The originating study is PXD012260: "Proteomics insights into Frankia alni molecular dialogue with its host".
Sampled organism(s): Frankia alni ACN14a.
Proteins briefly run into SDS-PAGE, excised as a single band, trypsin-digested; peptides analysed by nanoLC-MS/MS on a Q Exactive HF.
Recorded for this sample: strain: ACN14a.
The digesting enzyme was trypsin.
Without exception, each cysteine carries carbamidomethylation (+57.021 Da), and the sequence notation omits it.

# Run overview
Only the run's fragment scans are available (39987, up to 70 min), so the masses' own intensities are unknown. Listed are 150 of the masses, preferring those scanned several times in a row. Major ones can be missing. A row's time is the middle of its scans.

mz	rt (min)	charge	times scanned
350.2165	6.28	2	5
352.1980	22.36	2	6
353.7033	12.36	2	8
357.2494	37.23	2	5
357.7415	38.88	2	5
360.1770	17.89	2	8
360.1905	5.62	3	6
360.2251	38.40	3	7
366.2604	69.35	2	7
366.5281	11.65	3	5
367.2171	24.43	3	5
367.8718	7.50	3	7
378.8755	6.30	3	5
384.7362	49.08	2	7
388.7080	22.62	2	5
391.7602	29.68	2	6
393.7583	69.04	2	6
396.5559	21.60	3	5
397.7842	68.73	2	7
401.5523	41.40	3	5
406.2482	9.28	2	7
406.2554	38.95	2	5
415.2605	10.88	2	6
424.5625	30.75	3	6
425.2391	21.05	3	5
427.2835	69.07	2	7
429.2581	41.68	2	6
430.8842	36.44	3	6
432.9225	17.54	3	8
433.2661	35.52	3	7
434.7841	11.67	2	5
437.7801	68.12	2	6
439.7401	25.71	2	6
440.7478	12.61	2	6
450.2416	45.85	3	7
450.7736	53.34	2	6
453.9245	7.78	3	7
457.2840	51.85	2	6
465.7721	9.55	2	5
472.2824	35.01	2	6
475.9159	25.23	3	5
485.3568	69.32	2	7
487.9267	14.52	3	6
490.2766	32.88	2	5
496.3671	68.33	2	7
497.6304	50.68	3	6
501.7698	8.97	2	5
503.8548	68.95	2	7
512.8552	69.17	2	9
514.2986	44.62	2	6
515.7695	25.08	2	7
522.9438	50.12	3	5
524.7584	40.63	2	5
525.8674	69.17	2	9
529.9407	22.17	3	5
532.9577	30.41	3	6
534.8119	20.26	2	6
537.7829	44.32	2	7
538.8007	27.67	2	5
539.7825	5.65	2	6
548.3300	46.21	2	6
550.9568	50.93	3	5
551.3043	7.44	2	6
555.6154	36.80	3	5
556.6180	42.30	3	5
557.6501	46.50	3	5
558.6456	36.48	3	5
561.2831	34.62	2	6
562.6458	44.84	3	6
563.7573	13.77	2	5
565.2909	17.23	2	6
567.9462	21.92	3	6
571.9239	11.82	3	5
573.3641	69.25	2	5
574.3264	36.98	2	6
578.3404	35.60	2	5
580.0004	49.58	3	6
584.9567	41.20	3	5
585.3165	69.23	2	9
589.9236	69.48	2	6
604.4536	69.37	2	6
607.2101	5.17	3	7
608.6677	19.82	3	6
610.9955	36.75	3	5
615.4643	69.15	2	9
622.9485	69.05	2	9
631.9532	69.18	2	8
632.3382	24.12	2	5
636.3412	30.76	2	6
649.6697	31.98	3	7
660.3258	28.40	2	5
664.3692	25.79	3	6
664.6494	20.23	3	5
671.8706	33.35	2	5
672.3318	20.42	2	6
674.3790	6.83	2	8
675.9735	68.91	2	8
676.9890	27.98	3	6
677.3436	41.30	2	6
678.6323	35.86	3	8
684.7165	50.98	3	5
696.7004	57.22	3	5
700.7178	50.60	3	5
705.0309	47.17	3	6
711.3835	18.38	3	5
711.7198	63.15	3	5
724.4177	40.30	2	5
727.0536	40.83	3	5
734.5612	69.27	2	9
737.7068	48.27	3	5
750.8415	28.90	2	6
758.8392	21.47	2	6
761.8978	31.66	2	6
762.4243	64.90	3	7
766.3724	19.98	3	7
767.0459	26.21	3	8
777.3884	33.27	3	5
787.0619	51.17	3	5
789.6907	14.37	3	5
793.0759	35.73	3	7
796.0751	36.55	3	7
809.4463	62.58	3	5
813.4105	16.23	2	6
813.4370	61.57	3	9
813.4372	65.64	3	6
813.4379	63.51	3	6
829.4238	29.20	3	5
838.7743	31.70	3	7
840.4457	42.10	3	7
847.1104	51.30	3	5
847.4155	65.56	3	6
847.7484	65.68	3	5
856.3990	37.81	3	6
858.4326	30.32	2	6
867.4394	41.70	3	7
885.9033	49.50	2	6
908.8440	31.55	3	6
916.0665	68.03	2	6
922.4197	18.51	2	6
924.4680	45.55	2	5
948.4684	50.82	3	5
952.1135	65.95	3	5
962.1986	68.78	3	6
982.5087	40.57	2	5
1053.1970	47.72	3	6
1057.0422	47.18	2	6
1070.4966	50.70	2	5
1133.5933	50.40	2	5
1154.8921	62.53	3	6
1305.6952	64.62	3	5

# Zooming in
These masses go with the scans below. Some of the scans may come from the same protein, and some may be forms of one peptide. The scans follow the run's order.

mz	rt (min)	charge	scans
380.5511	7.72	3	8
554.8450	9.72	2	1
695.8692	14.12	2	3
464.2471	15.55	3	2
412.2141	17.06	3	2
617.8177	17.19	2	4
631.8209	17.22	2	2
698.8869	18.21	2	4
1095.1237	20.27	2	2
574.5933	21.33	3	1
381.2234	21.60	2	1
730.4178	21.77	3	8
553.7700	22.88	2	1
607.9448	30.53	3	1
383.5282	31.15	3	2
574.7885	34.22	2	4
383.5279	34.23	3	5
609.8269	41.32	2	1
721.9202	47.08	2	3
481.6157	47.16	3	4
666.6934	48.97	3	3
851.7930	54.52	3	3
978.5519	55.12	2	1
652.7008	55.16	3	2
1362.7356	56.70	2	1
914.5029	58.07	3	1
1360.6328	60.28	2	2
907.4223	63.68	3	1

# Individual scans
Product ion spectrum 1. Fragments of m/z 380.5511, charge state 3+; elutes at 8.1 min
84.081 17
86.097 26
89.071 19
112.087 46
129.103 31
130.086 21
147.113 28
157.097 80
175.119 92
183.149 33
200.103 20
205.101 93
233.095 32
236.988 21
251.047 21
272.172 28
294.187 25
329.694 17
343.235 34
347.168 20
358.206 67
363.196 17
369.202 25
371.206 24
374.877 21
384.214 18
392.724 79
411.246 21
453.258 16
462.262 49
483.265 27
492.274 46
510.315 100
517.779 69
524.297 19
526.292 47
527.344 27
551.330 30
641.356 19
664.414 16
Top candidate: AQRPALRGDR
ID confidence: near certain
Other candidates: none
Peak assignments:
* 86.097 = imm L/I
* 112.087 = imm R-NH3
* 175.119 = y1
* 200.103 = b2
* 347.168 = y3
* 374.877 = precursor-NH3 3+
* 384.214 = y7-NH3 2+
* 392.724 = y7 2+
* 453.258 = b4
* 462.262 = y8-NH3 2+
* 483.265 = b9 2+
* 524.297 = b5
* 526.292 = y9-NH3 2+

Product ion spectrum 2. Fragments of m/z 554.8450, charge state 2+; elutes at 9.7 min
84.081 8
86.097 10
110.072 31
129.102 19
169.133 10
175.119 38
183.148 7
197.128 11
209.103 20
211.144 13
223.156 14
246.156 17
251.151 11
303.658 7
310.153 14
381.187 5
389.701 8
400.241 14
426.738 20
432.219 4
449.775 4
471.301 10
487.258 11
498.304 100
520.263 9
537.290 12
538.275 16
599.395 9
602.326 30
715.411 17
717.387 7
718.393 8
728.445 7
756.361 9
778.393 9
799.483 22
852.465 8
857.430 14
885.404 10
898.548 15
Top candidate: IPVAEKAKPR
ID confidence: near certain
Other candidates: none
Peak assignments:
* 84.081 = imm K-NH3
* 86.097 = imm L/I
* 169.133 = int. PV-CO
* 175.119 = y1
* 183.148 = a2
* 197.128 = int. PV
* 211.144 = b2
* 400.241 = y7 2+
* 449.775 = y8 2+
* 471.301 = y4
* 498.304 = y9 2+
* 599.395 = y5
* 728.445 = y6
* 799.483 = y7
* 898.548 = y8
Apparently also in the isolation window: KEHIAVGEAR (2+), giving y2 246.156, y4 432.219, y6 602.326, y7 715.411, y8 852.465

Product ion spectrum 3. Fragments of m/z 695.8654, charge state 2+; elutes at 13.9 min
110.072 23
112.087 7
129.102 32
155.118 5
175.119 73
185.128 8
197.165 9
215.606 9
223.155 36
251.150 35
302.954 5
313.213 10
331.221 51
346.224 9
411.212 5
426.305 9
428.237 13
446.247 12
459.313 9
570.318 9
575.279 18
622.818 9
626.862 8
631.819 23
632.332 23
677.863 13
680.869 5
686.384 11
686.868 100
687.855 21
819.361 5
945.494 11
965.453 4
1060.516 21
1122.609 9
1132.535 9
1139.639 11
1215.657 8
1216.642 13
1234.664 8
Top candidate: KIAIETSSDDRR
ID confidence: near certain
Other candidates: none
Peak assignments:
* 112.087 = imm R-NH3
* 175.119 = y1
* 185.128 = int. IA
* 331.221 = y2
* 426.305 = b4
* 428.237 = y3-H2O
* 446.247 = y3
* 575.279 = y10 2+
* 622.818 = y11-H2O 2+
* 631.819 = y11 2+
* 686.868 = precursor-H2O 2+
* 819.361 = y7-NH3
* 945.494 = b9
* 1060.516 = b10

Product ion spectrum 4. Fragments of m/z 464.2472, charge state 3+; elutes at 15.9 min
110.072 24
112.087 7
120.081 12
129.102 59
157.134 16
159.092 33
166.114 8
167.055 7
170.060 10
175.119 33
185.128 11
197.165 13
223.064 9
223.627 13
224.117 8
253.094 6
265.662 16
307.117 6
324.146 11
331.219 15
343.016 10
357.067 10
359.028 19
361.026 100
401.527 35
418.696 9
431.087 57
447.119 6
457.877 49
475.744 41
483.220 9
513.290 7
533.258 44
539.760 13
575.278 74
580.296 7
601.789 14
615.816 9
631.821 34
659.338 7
The same neutral mass as scan 3, in a different charge state, but 2 min later. Recurring here: that scan's y1, y2, y10 2+ and y11 2+.
Top candidate: KIAIETSSDDRR
ID confidence: near certain
Other candidates: none
Peak assignments:
* 112.087 = imm R-NH3
* 166.114 = y2 2+
* 175.119 = y1
* 223.627 = y3 2+
* 331.219 = y2
* 418.696 = y7 2+
* 483.220 = y8 2+
* 539.760 = y9 2+
* 575.278 = y10 2+
* 631.821 = y11 2+

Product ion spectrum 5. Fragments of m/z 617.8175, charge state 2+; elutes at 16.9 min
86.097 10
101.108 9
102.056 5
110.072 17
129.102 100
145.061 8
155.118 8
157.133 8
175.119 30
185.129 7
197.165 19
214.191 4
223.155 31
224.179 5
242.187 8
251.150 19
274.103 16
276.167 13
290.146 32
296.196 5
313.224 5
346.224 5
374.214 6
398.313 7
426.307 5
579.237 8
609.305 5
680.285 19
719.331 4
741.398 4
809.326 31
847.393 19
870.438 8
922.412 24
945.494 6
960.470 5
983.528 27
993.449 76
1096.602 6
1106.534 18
Against scan 3, this peptide measures about 156.10 Da lighter. Recurring here: that scan's b4, b9 and y1. Shifted by that mass: that scan's y3 to 290.146 (y2 here).
Top candidate: KIAIETSSDDR
ID confidence: near certain
Other candidates: none
Peak assignments:
* 86.097 = imm L/I
* 101.108 = a1
* 102.056 = imm E
* 157.133 = int. IA-CO
* 175.119 = y1
* 185.129 = int. IA
* 214.191 = a2
* 242.187 = b2
* 290.146 = y2
* 296.196 = b3-NH3
* 313.224 = b3
* 398.313 = a4
* 426.307 = b4
* 579.237 = y5
* 609.305 = precursor-NH3 2+
* 680.285 = y6
* 809.326 = y7
* 922.412 = y8
* 945.494 = b9
* 993.449 = y9
* 1106.534 = y10

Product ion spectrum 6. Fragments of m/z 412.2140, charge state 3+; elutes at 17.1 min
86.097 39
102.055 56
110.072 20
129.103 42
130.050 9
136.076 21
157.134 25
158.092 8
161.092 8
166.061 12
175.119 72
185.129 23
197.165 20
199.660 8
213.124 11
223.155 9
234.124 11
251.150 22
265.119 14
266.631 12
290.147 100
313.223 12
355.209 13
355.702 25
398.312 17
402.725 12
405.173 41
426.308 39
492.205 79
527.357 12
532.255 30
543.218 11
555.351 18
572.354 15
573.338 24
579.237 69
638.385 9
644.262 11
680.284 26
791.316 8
The same neutral mass as scan 5, at another charge and at about the same time. The peaks in common include that scan's b3, b4, y1, y2, y5 and y6.
Top candidate: KIAIETSSDDR
ID confidence: near certain
Other candidates: none
Peak assignments:
* 86.097 = imm L/I
* 102.055 = imm E
* 157.134 = int. IA-CO
* 158.092 = y1-NH3
* 175.119 = y1
* 185.129 = int. IA
* 290.147 = y2
* 313.223 = b3
* 398.312 = a4
* 405.173 = y3
* 426.308 = b4
* 492.205 = y4
* 527.357 = a5
* 555.351 = b5
* 579.237 = y5
* 638.385 = b6-H2O
* 680.284 = y6
* 791.316 = y7-H2O

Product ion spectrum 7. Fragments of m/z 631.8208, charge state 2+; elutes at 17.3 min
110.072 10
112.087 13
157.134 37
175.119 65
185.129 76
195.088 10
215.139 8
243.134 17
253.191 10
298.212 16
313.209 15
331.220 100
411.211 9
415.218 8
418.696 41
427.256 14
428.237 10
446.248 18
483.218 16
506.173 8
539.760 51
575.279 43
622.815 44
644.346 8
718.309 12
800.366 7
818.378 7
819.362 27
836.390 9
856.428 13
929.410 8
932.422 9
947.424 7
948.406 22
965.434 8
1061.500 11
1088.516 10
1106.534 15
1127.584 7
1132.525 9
Against scan 3, the neutral mass is about 128.09 Da lighter. Recurring here: that scan's y1, y2, y3 and y10 2+. Moved by the same mass: scan 3's b4 to 298.212 (b3 here), b10 to 932.422 (b9 here).
Top candidate: IAIETSSDDRR
ID confidence: near certain
Other candidates: none
Peak assignments:
* 112.087 = imm R-NH3
* 157.134 = a2
* 175.119 = y1
* 185.129 = b2
* 215.139 = int. IE-CO
* 243.134 = int. IE
* 298.212 = b3
* 313.209 = y2-H2O
* 331.220 = y2
* 415.218 = int. AIET
* 418.696 = y7 2+
* 427.256 = b4
* 428.237 = y3-H2O
* 446.248 = y3
* 483.218 = y8 2+
* 539.760 = y9 2+
* 575.279 = y10 2+
* 622.815 = precursor-H2O 2+
* 718.309 = y6-NH3
* 818.378 = y7-H2O
* 819.362 = y7-NH3
* 836.390 = y7
* 932.422 = b9
* 947.424 = y8-H2O
* 948.406 = y8-NH3
* 965.434 = y8
* 1088.516 = b10
* 1132.525 = y10-NH3

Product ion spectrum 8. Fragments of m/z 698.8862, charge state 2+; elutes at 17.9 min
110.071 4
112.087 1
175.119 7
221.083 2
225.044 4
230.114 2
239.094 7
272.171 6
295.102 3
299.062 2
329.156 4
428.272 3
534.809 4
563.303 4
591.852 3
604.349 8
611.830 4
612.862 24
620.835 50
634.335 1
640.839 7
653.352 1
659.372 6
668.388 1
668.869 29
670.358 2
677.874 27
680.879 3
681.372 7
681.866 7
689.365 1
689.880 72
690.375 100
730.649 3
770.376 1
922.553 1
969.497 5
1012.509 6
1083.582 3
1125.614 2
Top candidate: GDREVLVAERPR
ID confidence: near certain
Other candidates: none
Peak assignments:
* 112.087 = imm R-NH3
* 175.119 = y1
* 272.171 = y2
* 329.156 = b3
* 428.272 = y3
* 534.809 = y9 2+
* 563.303 = b10 2+
* 604.349 = y10-NH3 2+
* 611.830 = b11 2+
* 612.862 = y10 2+
* 670.358 = b6
* 689.880 = precursor-H2O 2+
* 690.375 = precursor-NH3 2+
* 922.553 = y8-NH3
* 969.497 = b9

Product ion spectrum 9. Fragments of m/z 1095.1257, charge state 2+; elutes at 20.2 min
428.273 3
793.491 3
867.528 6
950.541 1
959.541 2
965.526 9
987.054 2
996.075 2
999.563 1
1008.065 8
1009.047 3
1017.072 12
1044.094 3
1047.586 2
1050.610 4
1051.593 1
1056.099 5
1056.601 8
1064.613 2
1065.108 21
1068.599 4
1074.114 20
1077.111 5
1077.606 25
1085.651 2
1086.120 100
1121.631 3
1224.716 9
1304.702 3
Compared with scan 8, the neutral mass is about 792.48 Da heavier. Shared peaks include scan 8's y3. Shifted by that mass, divided by the ion's charge: scan 8's b3 to 1121.631 (b10 here), b10 2+ to 959.541 (b17 2+ here), b11 2+ to 1008.065 (b18 2+ here).
Top candidate: AQRPALRGDREVLVAERPR
ID confidence: very likely
Other candidates: none
Peak assignments:
* 428.273 = y3
* 950.541 = b17-H2O 2+
* 959.541 = b17 2+
* 965.526 = b9
* 987.054 = y17-NH3 2+
* 1008.065 = b18 2+
* 1050.610 = y9-H2O
* 1051.593 = y9-NH3
* 1086.120 = precursor-H2O 2+
* 1121.631 = b10
* 1224.716 = y10

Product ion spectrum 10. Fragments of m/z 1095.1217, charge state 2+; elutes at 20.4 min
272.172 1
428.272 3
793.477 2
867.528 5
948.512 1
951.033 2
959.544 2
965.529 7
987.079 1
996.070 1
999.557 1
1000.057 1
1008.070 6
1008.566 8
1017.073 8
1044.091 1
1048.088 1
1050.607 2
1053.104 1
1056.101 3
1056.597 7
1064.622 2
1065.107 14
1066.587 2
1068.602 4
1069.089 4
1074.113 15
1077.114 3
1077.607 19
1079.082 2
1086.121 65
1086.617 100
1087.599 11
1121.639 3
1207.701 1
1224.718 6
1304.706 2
Same precursor as scan 9 and at about the same time. The peaks in common include scan 9's b9, b10, b17 2+, b18 2+, y3 and y10.
Top candidate: AQRPALRGDREVLVAERPR
ID confidence: very likely
Other candidates: none
Peak assignments:
* 272.172 = y2
* 428.272 = y3
* 793.477 = b7
* 948.512 = b9-NH3
* 951.033 = b17-NH3 2+
* 959.544 = b17 2+
* 965.529 = b9
* 987.079 = y17-NH3 2+
* 999.557 = b18-NH3 2+
* 1000.057 = b18-NH3 2+ M+1
* 1008.070 = b18 2+
* 1008.566 = b18 2+ M+1
* 1050.607 = y9-H2O
* 1068.602 = y9
* 1086.121 = precursor-H2O 2+
* 1086.617 = precursor-NH3 2+
* 1121.639 = b10
* 1207.701 = y10-NH3
* 1224.718 = y10

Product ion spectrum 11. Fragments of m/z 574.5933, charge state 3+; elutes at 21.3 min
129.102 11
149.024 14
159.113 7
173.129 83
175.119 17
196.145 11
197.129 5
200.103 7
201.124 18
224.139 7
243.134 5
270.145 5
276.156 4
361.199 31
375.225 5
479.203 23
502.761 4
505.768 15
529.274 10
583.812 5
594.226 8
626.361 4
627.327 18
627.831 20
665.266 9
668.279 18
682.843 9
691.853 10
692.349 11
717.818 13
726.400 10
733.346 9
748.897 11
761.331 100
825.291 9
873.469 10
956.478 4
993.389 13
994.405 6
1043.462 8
Top candidate: SLSVARDPACADCGSR
ID confidence: near certain
Other candidates: none
Peak assignments:
* 173.129 = a2
* 175.119 = y1
* 201.124 = b2
* 270.145 = b3-H2O
* 479.203 = y4
* 594.226 = y5
* 665.266 = y6
* 668.279 = y12 2+
* 717.818 = y13 2+
* 761.331 = y14 2+
* 825.291 = y7
* 993.389 = y9

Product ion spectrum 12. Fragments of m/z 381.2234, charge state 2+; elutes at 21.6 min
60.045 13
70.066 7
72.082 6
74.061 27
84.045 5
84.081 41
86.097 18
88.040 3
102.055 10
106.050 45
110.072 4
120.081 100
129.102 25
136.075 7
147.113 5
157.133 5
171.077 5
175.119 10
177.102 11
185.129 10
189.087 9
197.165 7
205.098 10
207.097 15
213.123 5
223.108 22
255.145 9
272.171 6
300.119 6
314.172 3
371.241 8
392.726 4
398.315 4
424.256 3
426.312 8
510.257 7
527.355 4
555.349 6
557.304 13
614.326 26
Relative to scan 6, the neutral mass is about 473.19 Da lighter. The peaks in common include scan 6's b4 and b5. Moved by the same mass: scan 6's y5 to 106.050 (y1 here), y6 to 207.097 (y2 here).
Top candidate: KIAIETS
ID confidence: very likely
Other candidates: none
Peak assignments:
* 60.045 = imm S
* 74.061 = imm T
* 84.045 = imm E-H2O
* 84.081 = imm K-NH3
* 86.097 = imm L/I
* 88.040 = y1-H2O
* 102.055 = imm E
* 106.050 = y1
* 189.087 = y2-H2O
* 207.097 = y2
* 398.315 = a4
* 426.312 = b4
* 527.355 = a5
* 555.349 = b5

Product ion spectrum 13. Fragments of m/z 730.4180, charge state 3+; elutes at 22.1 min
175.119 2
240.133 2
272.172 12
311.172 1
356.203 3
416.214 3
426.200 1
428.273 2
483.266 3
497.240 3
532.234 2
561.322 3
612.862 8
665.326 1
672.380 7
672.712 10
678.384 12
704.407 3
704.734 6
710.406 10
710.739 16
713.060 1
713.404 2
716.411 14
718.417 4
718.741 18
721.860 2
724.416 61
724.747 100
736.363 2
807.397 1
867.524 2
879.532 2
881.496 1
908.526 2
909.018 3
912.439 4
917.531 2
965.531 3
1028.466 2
The same neutral mass as scan 10, in a different charge state, but 2 min later. The peaks in common include that scan's b9, y2 and y3.
Top candidate: AQRPALRGDREVLVAERPR
ID confidence: very likely
Other candidates: none
Peak assignments:
* 175.119 = y1
* 272.172 = y2
* 356.203 = b3
* 428.273 = y3
* 483.266 = b9 2+
* 561.322 = b10 2+
* 612.862 = y10 2+
* 710.406 = y6-NH3
* 724.416 = precursor-H2O 3+
* 724.747 = precursor-NH3 3+
* 881.496 = b16 2+
* 908.526 = y16-H2O 2+
* 909.018 = y16-NH3 2+
* 917.531 = y16 2+
* 965.531 = b9

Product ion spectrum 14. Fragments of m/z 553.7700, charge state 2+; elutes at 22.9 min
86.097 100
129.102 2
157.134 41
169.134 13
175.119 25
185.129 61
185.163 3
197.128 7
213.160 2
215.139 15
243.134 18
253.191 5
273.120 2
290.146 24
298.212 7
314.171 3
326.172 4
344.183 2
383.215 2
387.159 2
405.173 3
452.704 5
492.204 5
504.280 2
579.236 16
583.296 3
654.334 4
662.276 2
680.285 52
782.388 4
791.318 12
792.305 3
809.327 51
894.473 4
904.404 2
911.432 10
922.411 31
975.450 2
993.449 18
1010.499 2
Against scan 6, this peptide measures about 128.09 Da lighter. Recurring here: that scan's y1, y2, y3, y4, y5 and y6. Shifted by that mass: scan 6's b3 to 185.129 (b2 here), b4 to 298.212 (b3 here).
Top candidate: IAIETSSDDR
ID confidence: near certain
Other candidates: none
Peak assignments:
* 86.097 = imm L/I
* 157.134 = a2
* 175.119 = y1
* 185.129 = b2
* 215.139 = int. IE-CO
* 243.134 = int. IE
* 273.120 = y2-NH3
* 290.146 = y2
* 298.212 = b3
* 314.171 = int. AIE
* 326.172 = int. IET-H2O
* 344.183 = int. IET
* 387.159 = y3-H2O
* 405.173 = y3
* 452.704 = y8-H2O 2+
* 492.204 = y4
* 579.236 = y5
* 662.276 = y6-H2O
* 680.285 = y6
* 791.318 = y7-H2O
* 792.305 = y7-NH3
* 809.327 = y7
* 904.404 = y8-H2O
* 922.411 = y8
* 993.449 = y9

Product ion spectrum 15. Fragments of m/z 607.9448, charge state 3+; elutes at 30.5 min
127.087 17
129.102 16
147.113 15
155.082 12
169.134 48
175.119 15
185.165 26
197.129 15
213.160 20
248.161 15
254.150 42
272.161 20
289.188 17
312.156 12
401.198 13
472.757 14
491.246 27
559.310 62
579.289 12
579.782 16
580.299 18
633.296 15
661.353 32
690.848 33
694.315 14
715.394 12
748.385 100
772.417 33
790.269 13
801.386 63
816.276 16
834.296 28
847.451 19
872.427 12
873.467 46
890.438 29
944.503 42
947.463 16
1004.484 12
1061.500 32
Top candidate: unassigned
Several fragments fit a peptide of similar m/z: ASLATGGVPVDTK (2+), giving y1 147.113, y2 248.161, b3 272.161, y5 559.310, y7 715.394, y8 772.417, y9 873.467, y10 944.503

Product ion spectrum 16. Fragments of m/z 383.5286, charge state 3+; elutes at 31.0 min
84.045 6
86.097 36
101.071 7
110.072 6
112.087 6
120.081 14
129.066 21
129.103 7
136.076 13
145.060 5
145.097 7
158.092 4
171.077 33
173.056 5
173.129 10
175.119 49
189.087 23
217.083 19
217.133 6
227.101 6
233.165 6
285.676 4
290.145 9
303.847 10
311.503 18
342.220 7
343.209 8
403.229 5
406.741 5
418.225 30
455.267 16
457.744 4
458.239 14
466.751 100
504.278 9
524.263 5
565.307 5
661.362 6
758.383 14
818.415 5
Top candidate: TDPFRELDR
ID confidence: near certain
Other candidates: none
Peak assignments:
* 84.045 = imm E-H2O
* 86.097 = imm L/I
* 112.087 = imm R-NH3
* 120.081 = imm F
* 158.092 = y1-NH3
* 175.119 = y1
* 189.087 = a2
* 217.083 = b2
* 290.145 = y2
* 311.503 = y7 3+
* 403.229 = y3
* 418.225 = y6 2+
* 457.744 = y7-H2O 2+
* 458.239 = y7-NH3 2+
* 466.751 = y7 2+
* 524.263 = y8 2+
* 758.383 = int. PFRELD
* 818.415 = y6-NH3

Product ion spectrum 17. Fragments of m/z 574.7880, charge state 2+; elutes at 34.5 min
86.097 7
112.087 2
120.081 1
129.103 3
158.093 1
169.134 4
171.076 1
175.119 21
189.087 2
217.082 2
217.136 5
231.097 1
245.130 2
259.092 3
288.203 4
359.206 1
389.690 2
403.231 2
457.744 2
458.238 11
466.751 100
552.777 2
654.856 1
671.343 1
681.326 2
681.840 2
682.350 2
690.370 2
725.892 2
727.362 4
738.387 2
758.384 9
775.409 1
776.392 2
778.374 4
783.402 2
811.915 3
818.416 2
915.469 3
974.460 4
The same neutral mass as scan 16, at another charge, but 3 min later. Recurring here: that scan's b2, y1, y3 and y7 2+.
Top candidate: TDPFRELDR
ID confidence: very likely
Other candidates: none
Peak assignments:
* 86.097 = imm L/I
* 112.087 = imm R-NH3
* 120.081 = imm F
* 158.093 = y1-NH3
* 175.119 = y1
* 189.087 = a2
* 217.082 = b2
* 217.136 = int. PF-CO
* 245.130 = int. PF
* 403.231 = y3
* 457.744 = y7-H2O 2+
* 458.238 = y7-NH3 2+
* 466.751 = y7 2+
* 671.343 = y5-NH3
* 758.384 = int. PFRELD
* 818.416 = y6-NH3
* 915.469 = y7-NH3
* 974.460 = b8

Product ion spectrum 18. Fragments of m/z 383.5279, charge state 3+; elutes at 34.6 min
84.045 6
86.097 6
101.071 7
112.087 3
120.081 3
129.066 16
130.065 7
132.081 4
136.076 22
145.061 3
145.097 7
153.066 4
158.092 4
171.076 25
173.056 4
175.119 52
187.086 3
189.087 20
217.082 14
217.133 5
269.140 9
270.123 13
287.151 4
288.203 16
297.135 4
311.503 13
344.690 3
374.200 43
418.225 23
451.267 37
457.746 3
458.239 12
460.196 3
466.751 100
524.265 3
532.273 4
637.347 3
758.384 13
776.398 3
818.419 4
The same neutral mass as scan 17, at another charge and at about the same time. The peaks in common include that scan's b2, y1 and y7 2+.
Top candidate: TDPFRELDR
ID confidence: near certain
Other candidates: none
Peak assignments:
* 84.045 = imm E-H2O
* 86.097 = imm L/I
* 112.087 = imm R-NH3
* 120.081 = imm F
* 158.092 = y1-NH3
* 175.119 = y1
* 189.087 = a2
* 217.082 = b2
* 311.503 = y7 3+
* 344.690 = y5 2+
* 418.225 = y6 2+
* 457.746 = y7-H2O 2+
* 458.239 = y7-NH3 2+
* 466.751 = y7 2+
* 524.265 = y8 2+
* 532.273 = y4
* 758.384 = int. PFRELD
* 818.419 = y6-NH3

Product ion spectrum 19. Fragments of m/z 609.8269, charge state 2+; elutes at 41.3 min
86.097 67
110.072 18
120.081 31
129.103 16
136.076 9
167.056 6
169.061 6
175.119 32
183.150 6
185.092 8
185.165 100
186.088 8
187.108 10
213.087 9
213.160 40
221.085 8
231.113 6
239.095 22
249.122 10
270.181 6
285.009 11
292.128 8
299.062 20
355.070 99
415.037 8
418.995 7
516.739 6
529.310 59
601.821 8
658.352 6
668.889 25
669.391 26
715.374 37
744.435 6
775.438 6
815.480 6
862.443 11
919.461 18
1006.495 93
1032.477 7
Top candidate: LVSGFGEPSIGR
ID confidence: near certain
Other candidates: none
Peak assignments:
* 86.097 = imm L/I
* 120.081 = imm F
* 175.119 = y1
* 185.092 = int. PS
* 185.165 = a2
* 187.108 = int. VS
* 213.160 = b2
* 292.128 = int. SGF
* 529.310 = y5
* 658.352 = y6
* 715.374 = y7
* 862.443 = y8
* 919.461 = y9
* 1006.495 = y10

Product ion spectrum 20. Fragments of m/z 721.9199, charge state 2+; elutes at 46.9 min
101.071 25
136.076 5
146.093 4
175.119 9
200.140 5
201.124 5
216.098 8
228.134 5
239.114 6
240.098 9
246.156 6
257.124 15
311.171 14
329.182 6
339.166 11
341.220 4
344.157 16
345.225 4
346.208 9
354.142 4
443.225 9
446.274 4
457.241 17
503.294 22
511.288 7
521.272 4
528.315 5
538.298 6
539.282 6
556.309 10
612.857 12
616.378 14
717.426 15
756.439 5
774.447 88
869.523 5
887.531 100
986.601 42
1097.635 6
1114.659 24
Top candidate: LSQQVLGTLGTVAR
ID confidence: near certain
Other candidates: none
Peak assignments:
* 101.071 = imm Q
* 175.119 = y1
* 200.140 = int. QV-CO
* 201.124 = b2
* 216.098 = int. SQ
* 228.134 = int. QV
* 246.156 = y2
* 257.124 = int. QQ
* 311.171 = b3-H2O
* 329.182 = b3
* 341.220 = int. QVL
* 344.157 = int. SQQ
* 345.225 = y3
* 443.225 = int. SQQV
* 446.274 = y4
* 457.241 = b4
* 503.294 = y5
* 528.315 = a5
* 538.298 = b5-H2O
* 539.282 = b5-NH3
* 556.309 = b5
* 612.857 = y12-H2O 2+
* 616.378 = y6
* 717.426 = y7
* 756.439 = y8-H2O
* 774.447 = y8
* 869.523 = y9-H2O
* 887.531 = y9
* 986.601 = y10
* 1097.635 = y11-NH3
* 1114.659 = y11

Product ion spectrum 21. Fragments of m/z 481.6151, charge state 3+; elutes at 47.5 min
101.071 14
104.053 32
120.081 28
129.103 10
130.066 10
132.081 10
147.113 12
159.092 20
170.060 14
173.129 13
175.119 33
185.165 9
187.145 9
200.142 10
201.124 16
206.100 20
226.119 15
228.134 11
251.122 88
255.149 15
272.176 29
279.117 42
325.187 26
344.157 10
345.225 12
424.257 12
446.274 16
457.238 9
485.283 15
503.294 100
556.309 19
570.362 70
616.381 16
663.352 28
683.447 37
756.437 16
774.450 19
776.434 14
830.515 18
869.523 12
Same neutral mass as scan 20, in a different charge state. Shared peaks include that scan's b4, b5, y1, y3, y4, y5, y6 and y8.
Top candidate: LSQQVLGTLGTVAR
ID confidence: near certain
Other candidates: none
Peak assignments:
* 101.071 = imm Q
* 173.129 = a2
* 175.119 = y1
* 201.124 = b2
* 344.157 = int. SQQ
* 345.225 = y3
* 446.274 = y4
* 457.238 = b4
* 485.283 = y5-H2O
* 503.294 = y5
* 556.309 = b5
* 616.381 = y6
* 756.437 = y8-H2O
* 774.450 = y8
* 869.523 = y9-H2O

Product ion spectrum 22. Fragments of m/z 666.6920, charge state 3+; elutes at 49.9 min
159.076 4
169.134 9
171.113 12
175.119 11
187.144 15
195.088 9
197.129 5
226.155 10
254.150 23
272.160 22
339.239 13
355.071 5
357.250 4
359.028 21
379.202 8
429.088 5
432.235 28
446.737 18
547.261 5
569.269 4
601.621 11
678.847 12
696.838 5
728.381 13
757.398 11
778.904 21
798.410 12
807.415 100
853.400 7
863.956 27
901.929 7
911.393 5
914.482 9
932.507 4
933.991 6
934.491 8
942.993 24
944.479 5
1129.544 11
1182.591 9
Top candidate: LGTLGTVARPSGMPIDAWR
ID confidence: near certain
Other candidates: none
Peak assignments:
* 159.076 = int. GT
* 171.113 = b2
* 175.119 = y1
* 254.150 = b3-H2O
* 272.160 = b3
* 379.202 = y6 2+
* 432.235 = y3
* 547.261 = y4
* 678.847 = y12 2+
* 728.381 = y13 2+
* 757.398 = y6
* 778.904 = y14 2+
* 798.410 = y15-H2O 2+
* 807.415 = y15 2+
* 863.956 = y16 2+
* 914.482 = y17 2+
* 933.991 = y18-H2O 2+
* 934.491 = y18-H2O 2+ M+1
* 942.993 = y18 2+
* 1129.544 = y10

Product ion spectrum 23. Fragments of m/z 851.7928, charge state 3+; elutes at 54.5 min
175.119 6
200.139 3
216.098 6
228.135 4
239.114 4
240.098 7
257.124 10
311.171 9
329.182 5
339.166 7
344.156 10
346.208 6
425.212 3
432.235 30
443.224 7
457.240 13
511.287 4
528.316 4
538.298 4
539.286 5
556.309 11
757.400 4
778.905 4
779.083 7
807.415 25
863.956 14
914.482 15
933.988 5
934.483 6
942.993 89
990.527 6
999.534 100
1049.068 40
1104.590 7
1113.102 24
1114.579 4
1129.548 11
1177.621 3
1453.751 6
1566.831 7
Relative to scan 22, the neutral mass is about 555.30 Da heavier. The peaks in common include that scan's y3, y6, y10, y14 2+, y15 2+, y16 2+, y17 2+ and y18 2+.
Top candidate: LSQQVLGTLGTVARPSGMPIDAWR
ID confidence: near certain
Other candidates: none
Peak assignments:
* 175.119 = y1
* 200.139 = int. QV-CO
* 216.098 = int. SQ
* 228.135 = int. QV
* 257.124 = int. QQ
* 311.171 = b3-H2O
* 329.182 = b3
* 344.156 = int. SQQ
* 432.235 = y3
* 443.224 = int. SQQV
* 457.240 = b4
* 528.316 = a5
* 538.298 = b5-H2O
* 539.286 = b5-NH3
* 556.309 = b5
* 757.400 = y6
* 778.905 = y14 2+
* 807.415 = y15 2+
* 863.956 = y16 2+
* 914.482 = y17 2+
* 933.988 = y18-H2O 2+
* 934.483 = y18-NH3 2+
* 942.993 = y18 2+
* 990.527 = y19-H2O 2+
* 999.534 = y19 2+
* 1049.068 = y20 2+
* 1104.590 = y21-NH3 2+
* 1113.102 = y21 2+
* 1129.548 = y10

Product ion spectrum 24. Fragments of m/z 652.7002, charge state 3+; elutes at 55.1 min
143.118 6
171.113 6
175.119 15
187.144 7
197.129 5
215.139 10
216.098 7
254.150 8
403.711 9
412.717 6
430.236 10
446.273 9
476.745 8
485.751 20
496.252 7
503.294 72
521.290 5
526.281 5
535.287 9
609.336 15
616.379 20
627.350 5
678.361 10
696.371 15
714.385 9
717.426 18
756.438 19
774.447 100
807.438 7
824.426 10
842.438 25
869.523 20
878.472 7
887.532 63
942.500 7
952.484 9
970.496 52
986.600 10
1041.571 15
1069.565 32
Against scan 20, the neutral mass is about 513.25 Da heavier. Recurring here: that scan's y1, y4, y5, y6, y7, y8, y9 and y10. Shifted by that mass: that scan's b2 to 714.385 (b6 here), b3 to 842.438 (b7 here), b4 to 970.496 (b8 here), b5 to 1069.565 (b9 here).
Top candidate: ELDRLSQQVLGTLGTVAR
ID confidence: near certain
Other candidates: none
Peak assignments:
* 143.118 = int. LG-CO
* 171.113 = int. LG
* 175.119 = y1
* 215.139 = a2
* 216.098 = int. SQ
* 412.717 = b7-H2O 2+
* 446.273 = y4
* 476.745 = b8-H2O 2+
* 485.751 = b8 2+
* 496.252 = b4-H2O
* 503.294 = y5
* 526.281 = b9-H2O 2+
* 535.287 = b9 2+
* 609.336 = b5-H2O
* 616.379 = y6
* 627.350 = b5
* 696.371 = b6-H2O
* 714.385 = b6
* 717.426 = y7
* 756.438 = y8-H2O
* 774.447 = y8
* 824.426 = b7-H2O
* 842.438 = b7
* 869.523 = y9-H2O
* 887.532 = y9
* 942.500 = a8
* 952.484 = b8-H2O
* 970.496 = b8
* 986.600 = y10
* 1041.571 = a9
* 1069.565 = b9

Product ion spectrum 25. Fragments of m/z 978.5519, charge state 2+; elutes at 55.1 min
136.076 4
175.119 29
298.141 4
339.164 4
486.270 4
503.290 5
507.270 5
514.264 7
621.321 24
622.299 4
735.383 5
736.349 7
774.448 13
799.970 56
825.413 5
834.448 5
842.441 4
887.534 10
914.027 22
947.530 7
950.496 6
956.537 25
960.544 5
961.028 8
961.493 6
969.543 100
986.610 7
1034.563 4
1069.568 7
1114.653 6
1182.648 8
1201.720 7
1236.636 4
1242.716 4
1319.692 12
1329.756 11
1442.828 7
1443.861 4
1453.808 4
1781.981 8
The same neutral mass as scan 24, at another charge and at about the same time. Recurring here: scan 24's b7, b9, y1, y5, y8, y9 and y10.
Top candidate: ELDRLSQQVLGTLGTVAR
ID confidence: near certain
Other candidates: none
Peak assignments:
* 175.119 = y1
* 486.270 = y5-NH3
* 503.290 = y5
* 514.264 = b4
* 774.448 = y8
* 799.970 = y15 2+
* 825.413 = b7-NH3
* 842.441 = b7
* 887.534 = y9
* 914.027 = y17 2+
* 969.543 = precursor-H2O 2+
* 986.610 = y10
* 1069.568 = b9
* 1114.653 = y11
* 1182.648 = b10
* 1242.716 = y12
* 1329.756 = y13
* 1442.828 = y14
* 1453.808 = b13
* 1781.981 = b17

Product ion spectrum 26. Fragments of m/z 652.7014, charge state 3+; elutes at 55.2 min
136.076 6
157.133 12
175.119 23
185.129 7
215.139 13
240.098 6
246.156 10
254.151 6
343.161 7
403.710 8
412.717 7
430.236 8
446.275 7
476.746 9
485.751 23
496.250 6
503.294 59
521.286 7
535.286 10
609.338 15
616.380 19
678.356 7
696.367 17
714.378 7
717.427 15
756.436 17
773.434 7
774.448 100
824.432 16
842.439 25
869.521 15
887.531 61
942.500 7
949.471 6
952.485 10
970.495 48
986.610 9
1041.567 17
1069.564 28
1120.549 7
Same precursor as scan 24 and at about the same time. Recurring here: that scan's b9 2+, y1, y4, y5, y6, y7, y8 and y9.
Top candidate: ELDRLSQQVLGTLGTVAR
ID confidence: near certain
Other candidates: none
Peak assignments:
* 175.119 = y1
* 215.139 = a2
* 246.156 = y2
* 412.717 = b7-H2O 2+
* 446.275 = y4
* 476.746 = b8-H2O 2+
* 485.751 = b8 2+
* 496.250 = b4-H2O
* 503.294 = y5
* 535.286 = b9 2+
* 609.338 = b5-H2O
* 616.380 = y6
* 696.367 = b6-H2O
* 714.378 = b6
* 717.427 = y7
* 756.436 = y8-H2O
* 774.448 = y8
* 824.432 = b7-H2O
* 842.439 = b7
* 869.521 = y9-H2O
* 887.531 = y9
* 942.500 = a8
* 952.485 = b8-H2O
* 970.495 = b8
* 1041.567 = a9
* 1069.564 = b9

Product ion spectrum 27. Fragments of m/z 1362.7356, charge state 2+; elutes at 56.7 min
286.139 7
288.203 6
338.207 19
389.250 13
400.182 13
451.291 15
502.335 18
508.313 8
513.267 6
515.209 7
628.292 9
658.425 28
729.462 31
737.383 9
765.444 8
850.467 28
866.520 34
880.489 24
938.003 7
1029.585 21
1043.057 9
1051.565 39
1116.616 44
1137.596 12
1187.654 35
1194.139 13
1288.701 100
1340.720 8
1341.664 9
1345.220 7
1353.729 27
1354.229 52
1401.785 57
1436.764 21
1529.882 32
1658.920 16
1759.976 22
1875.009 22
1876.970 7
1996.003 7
Top candidate: [Gln->pyro-Glu]-QLILGDNLDTEKITASYHAGVLTLR
ID confidence: near certain
Other candidates: none
Peak assignments:
* 286.139 = int. LGD
* 288.203 = y2
* 338.207 = b3
* 389.250 = y3
* 400.182 = int. LGDN
* 451.291 = b4
* 502.335 = y4
* 508.313 = b5
* 658.425 = y6
* 729.462 = y7
* 737.383 = b7
* 765.444 = y14 2+
* 850.467 = b8
* 866.520 = y8
* 880.489 = y16 2+
* 938.003 = y17 2+
* 1029.585 = y9
* 1043.057 = y19-NH3 2+
* 1051.565 = y19 2+
* 1116.616 = y10
* 1137.596 = y21 2+
* 1187.654 = y11
* 1194.139 = y22 2+
* 1288.701 = y12
* 1353.729 = precursor-H2O 2+
* 1354.229 = precursor-NH3 2+
* 1401.785 = y13
* 1436.764 = b13
* 1529.882 = y14
* 1658.920 = y15
* 1759.976 = y16
* 1875.009 = y17
* 1996.003 = b18

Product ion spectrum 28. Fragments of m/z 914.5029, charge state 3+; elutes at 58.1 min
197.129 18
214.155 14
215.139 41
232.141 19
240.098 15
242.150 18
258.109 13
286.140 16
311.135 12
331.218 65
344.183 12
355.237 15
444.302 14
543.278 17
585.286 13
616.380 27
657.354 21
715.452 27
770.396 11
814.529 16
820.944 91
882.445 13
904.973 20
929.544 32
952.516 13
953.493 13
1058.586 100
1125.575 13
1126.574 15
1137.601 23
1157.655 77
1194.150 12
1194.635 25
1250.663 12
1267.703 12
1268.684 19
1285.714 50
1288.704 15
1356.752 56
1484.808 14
Against scan 27, this peptide measures about 17.03 Da heavier. Shared peaks include scan 27's y12, y21 2+ and y22 2+. Shifted by that mass: that scan's b3 to 355.237.
Top candidate: QLILGDNLDTEKITASYHAGVLTLR
ID confidence: toss-up
Other candidates: none
Peak assignments:
* 214.155 = a2
* 242.150 = b2
* 355.237 = b3
* 820.944 = y15-H2O 2+
* 1137.601 = y21 2+
* 1194.150 = y22 2+
* 1250.663 = y23 2+
* 1288.704 = y12

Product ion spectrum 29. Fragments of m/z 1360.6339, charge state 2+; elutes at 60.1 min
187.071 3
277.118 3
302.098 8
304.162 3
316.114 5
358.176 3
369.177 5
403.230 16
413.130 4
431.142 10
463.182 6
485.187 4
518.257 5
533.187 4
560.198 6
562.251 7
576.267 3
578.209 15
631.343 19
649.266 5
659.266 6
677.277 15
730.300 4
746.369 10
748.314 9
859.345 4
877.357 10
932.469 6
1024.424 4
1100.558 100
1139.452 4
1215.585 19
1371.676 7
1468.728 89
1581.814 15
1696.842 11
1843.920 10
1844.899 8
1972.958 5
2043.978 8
Top candidate: DGEEFVAEFDLPGVDPASVDLDVER
ID confidence: near certain
Other candidates: none
Peak assignments:
* 187.071 = int. GE
* 277.118 = int. EF
* 302.098 = b3
* 304.162 = y2
* 316.114 = int. GEE
* 369.177 = int. PGVD
* 403.230 = y3
* 413.130 = b4-H2O
* 431.142 = b4
* 463.182 = int. GEEF
* 518.257 = y4
* 560.198 = b5-H2O
* 578.209 = b5
* 631.343 = y5
* 659.266 = b6-H2O
* 677.277 = b6
* 730.300 = b7-H2O
* 746.369 = y6
* 748.314 = b7
* 859.345 = b8-H2O
* 877.357 = b8
* 932.469 = y8
* 1024.424 = b9
* 1100.558 = y10
* 1139.452 = b10
* 1215.585 = y11
* 1371.676 = y13
* 1468.728 = y14
* 1581.814 = y15
* 1696.842 = y16
* 1843.920 = y17
* 1972.958 = y18
* 2043.978 = y19

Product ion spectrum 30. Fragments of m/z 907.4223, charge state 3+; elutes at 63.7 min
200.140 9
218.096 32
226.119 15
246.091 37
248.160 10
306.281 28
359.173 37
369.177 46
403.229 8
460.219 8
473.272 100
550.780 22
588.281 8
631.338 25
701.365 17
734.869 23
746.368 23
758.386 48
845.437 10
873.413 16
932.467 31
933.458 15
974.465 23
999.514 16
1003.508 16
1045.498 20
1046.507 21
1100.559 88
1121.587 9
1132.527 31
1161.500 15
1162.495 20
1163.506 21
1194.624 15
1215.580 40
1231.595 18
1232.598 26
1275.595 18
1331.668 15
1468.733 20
The same neutral mass as scan 29, at another charge, but 4 min later. Recurring here: that scan's y3, y5, y6, y8, y10, y11 and y14.
Top candidate: DGEEFVAEFDLPGVDPASVDLDVER
ID confidence: very likely
Other candidates: none
Peak assignments:
* 369.177 = int. PGVD
* 403.229 = y3
* 550.780 = y10 2+
* 631.338 = y5
* 734.869 = y14 2+
* 746.368 = y6
* 845.437 = y7
* 932.467 = y8
* 1003.508 = y9
* 1100.559 = y10
* 1215.580 = y11
* 1468.733 = y14
Apparently also in the isolation window: NMITGAAQMDGAILVVSATDGPMPQTK (3+), giving b2 246.091, y2 248.160, b3 359.173, b4 460.219, y4 473.272, b6 588.281, y6 701.365, y7 758.386, y8 873.413, y9 974.465, y10 1045.498, y11 1132.527, b12 1161.500, y12 1231.595

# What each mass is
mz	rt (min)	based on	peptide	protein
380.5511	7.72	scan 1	AQRPALRGDR	Hsp18
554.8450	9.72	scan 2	IPVAEKAKPR	Hsp18
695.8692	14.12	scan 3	KIAIETSSDDRR	Hsp18
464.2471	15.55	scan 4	KIAIETSSDDRR	Hsp18
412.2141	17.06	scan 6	KIAIETSSDDR	Hsp18
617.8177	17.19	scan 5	KIAIETSSDDR	Hsp18
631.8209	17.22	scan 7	IAIETSSDDRR	Hsp18
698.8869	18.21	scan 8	GDREVLVAERPR	Hsp18
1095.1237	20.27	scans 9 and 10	AQRPALRGDREVLVAERPR	Hsp18
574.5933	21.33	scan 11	SLSVARDPACADCGSR	hesA2
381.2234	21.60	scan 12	KIAIETS	Hsp18
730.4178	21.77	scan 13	AQRPALRGDREVLVAERPR	Hsp18
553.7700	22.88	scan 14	IAIETSSDDR	Hsp18
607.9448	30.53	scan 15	unknown	-
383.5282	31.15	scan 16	TDPFRELDR	Hsp18
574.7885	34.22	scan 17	TDPFRELDR	Hsp18
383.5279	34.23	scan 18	TDPFRELDR	Hsp18
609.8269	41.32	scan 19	LVSGFGEPSIGR	hesA2
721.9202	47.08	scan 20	LSQQVLGTLGTVAR	Hsp18
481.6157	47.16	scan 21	LSQQVLGTLGTVAR	Hsp18
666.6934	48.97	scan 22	LGTLGTVARPSGMPIDAWR	Hsp18
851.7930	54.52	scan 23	LSQQVLGTLGTVARPSGMPIDAWR	Hsp18
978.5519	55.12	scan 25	ELDRLSQQVLGTLGTVAR	Hsp18
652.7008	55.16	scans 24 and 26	ELDRLSQQVLGTLGTVAR	Hsp18
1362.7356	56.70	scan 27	[Gln->pyro-Glu]-QLILGDNLDTEKITASYHAGVLTLR	Hsp18
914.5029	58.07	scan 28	QLILGDNLDTEKITASYHAGVLTLR (uncertain)	Hsp18, if the peptide is right
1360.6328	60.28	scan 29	DGEEFVAEFDLPGVDPASVDLDVER	Hsp18
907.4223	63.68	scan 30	DGEEFVAEFDLPGVDPASVDLDVER	Hsp18

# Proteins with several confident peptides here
- Scans 1, 2, 3, 4, 5, 6, 7, 8, 9, 10, 12, 13, 14, 16, 17, 18, 20, 21, 22, 23, 24, 25, 26, 27, 29 and 30: 16 peptides of Molecular chaperone Hsp18 (Small heat shock protein) (Hsp18, Q0RIJ5). These scans cover residues 5-62, 69-87 and 93-139 of its 143 residues. Scan 28 may belong here too.
- Scans 11 and 19: 2 peptides of Protein hesA (hesA2, Q0RBW5). These scans cover residues 201-212 and 225-240 of its 255 residues.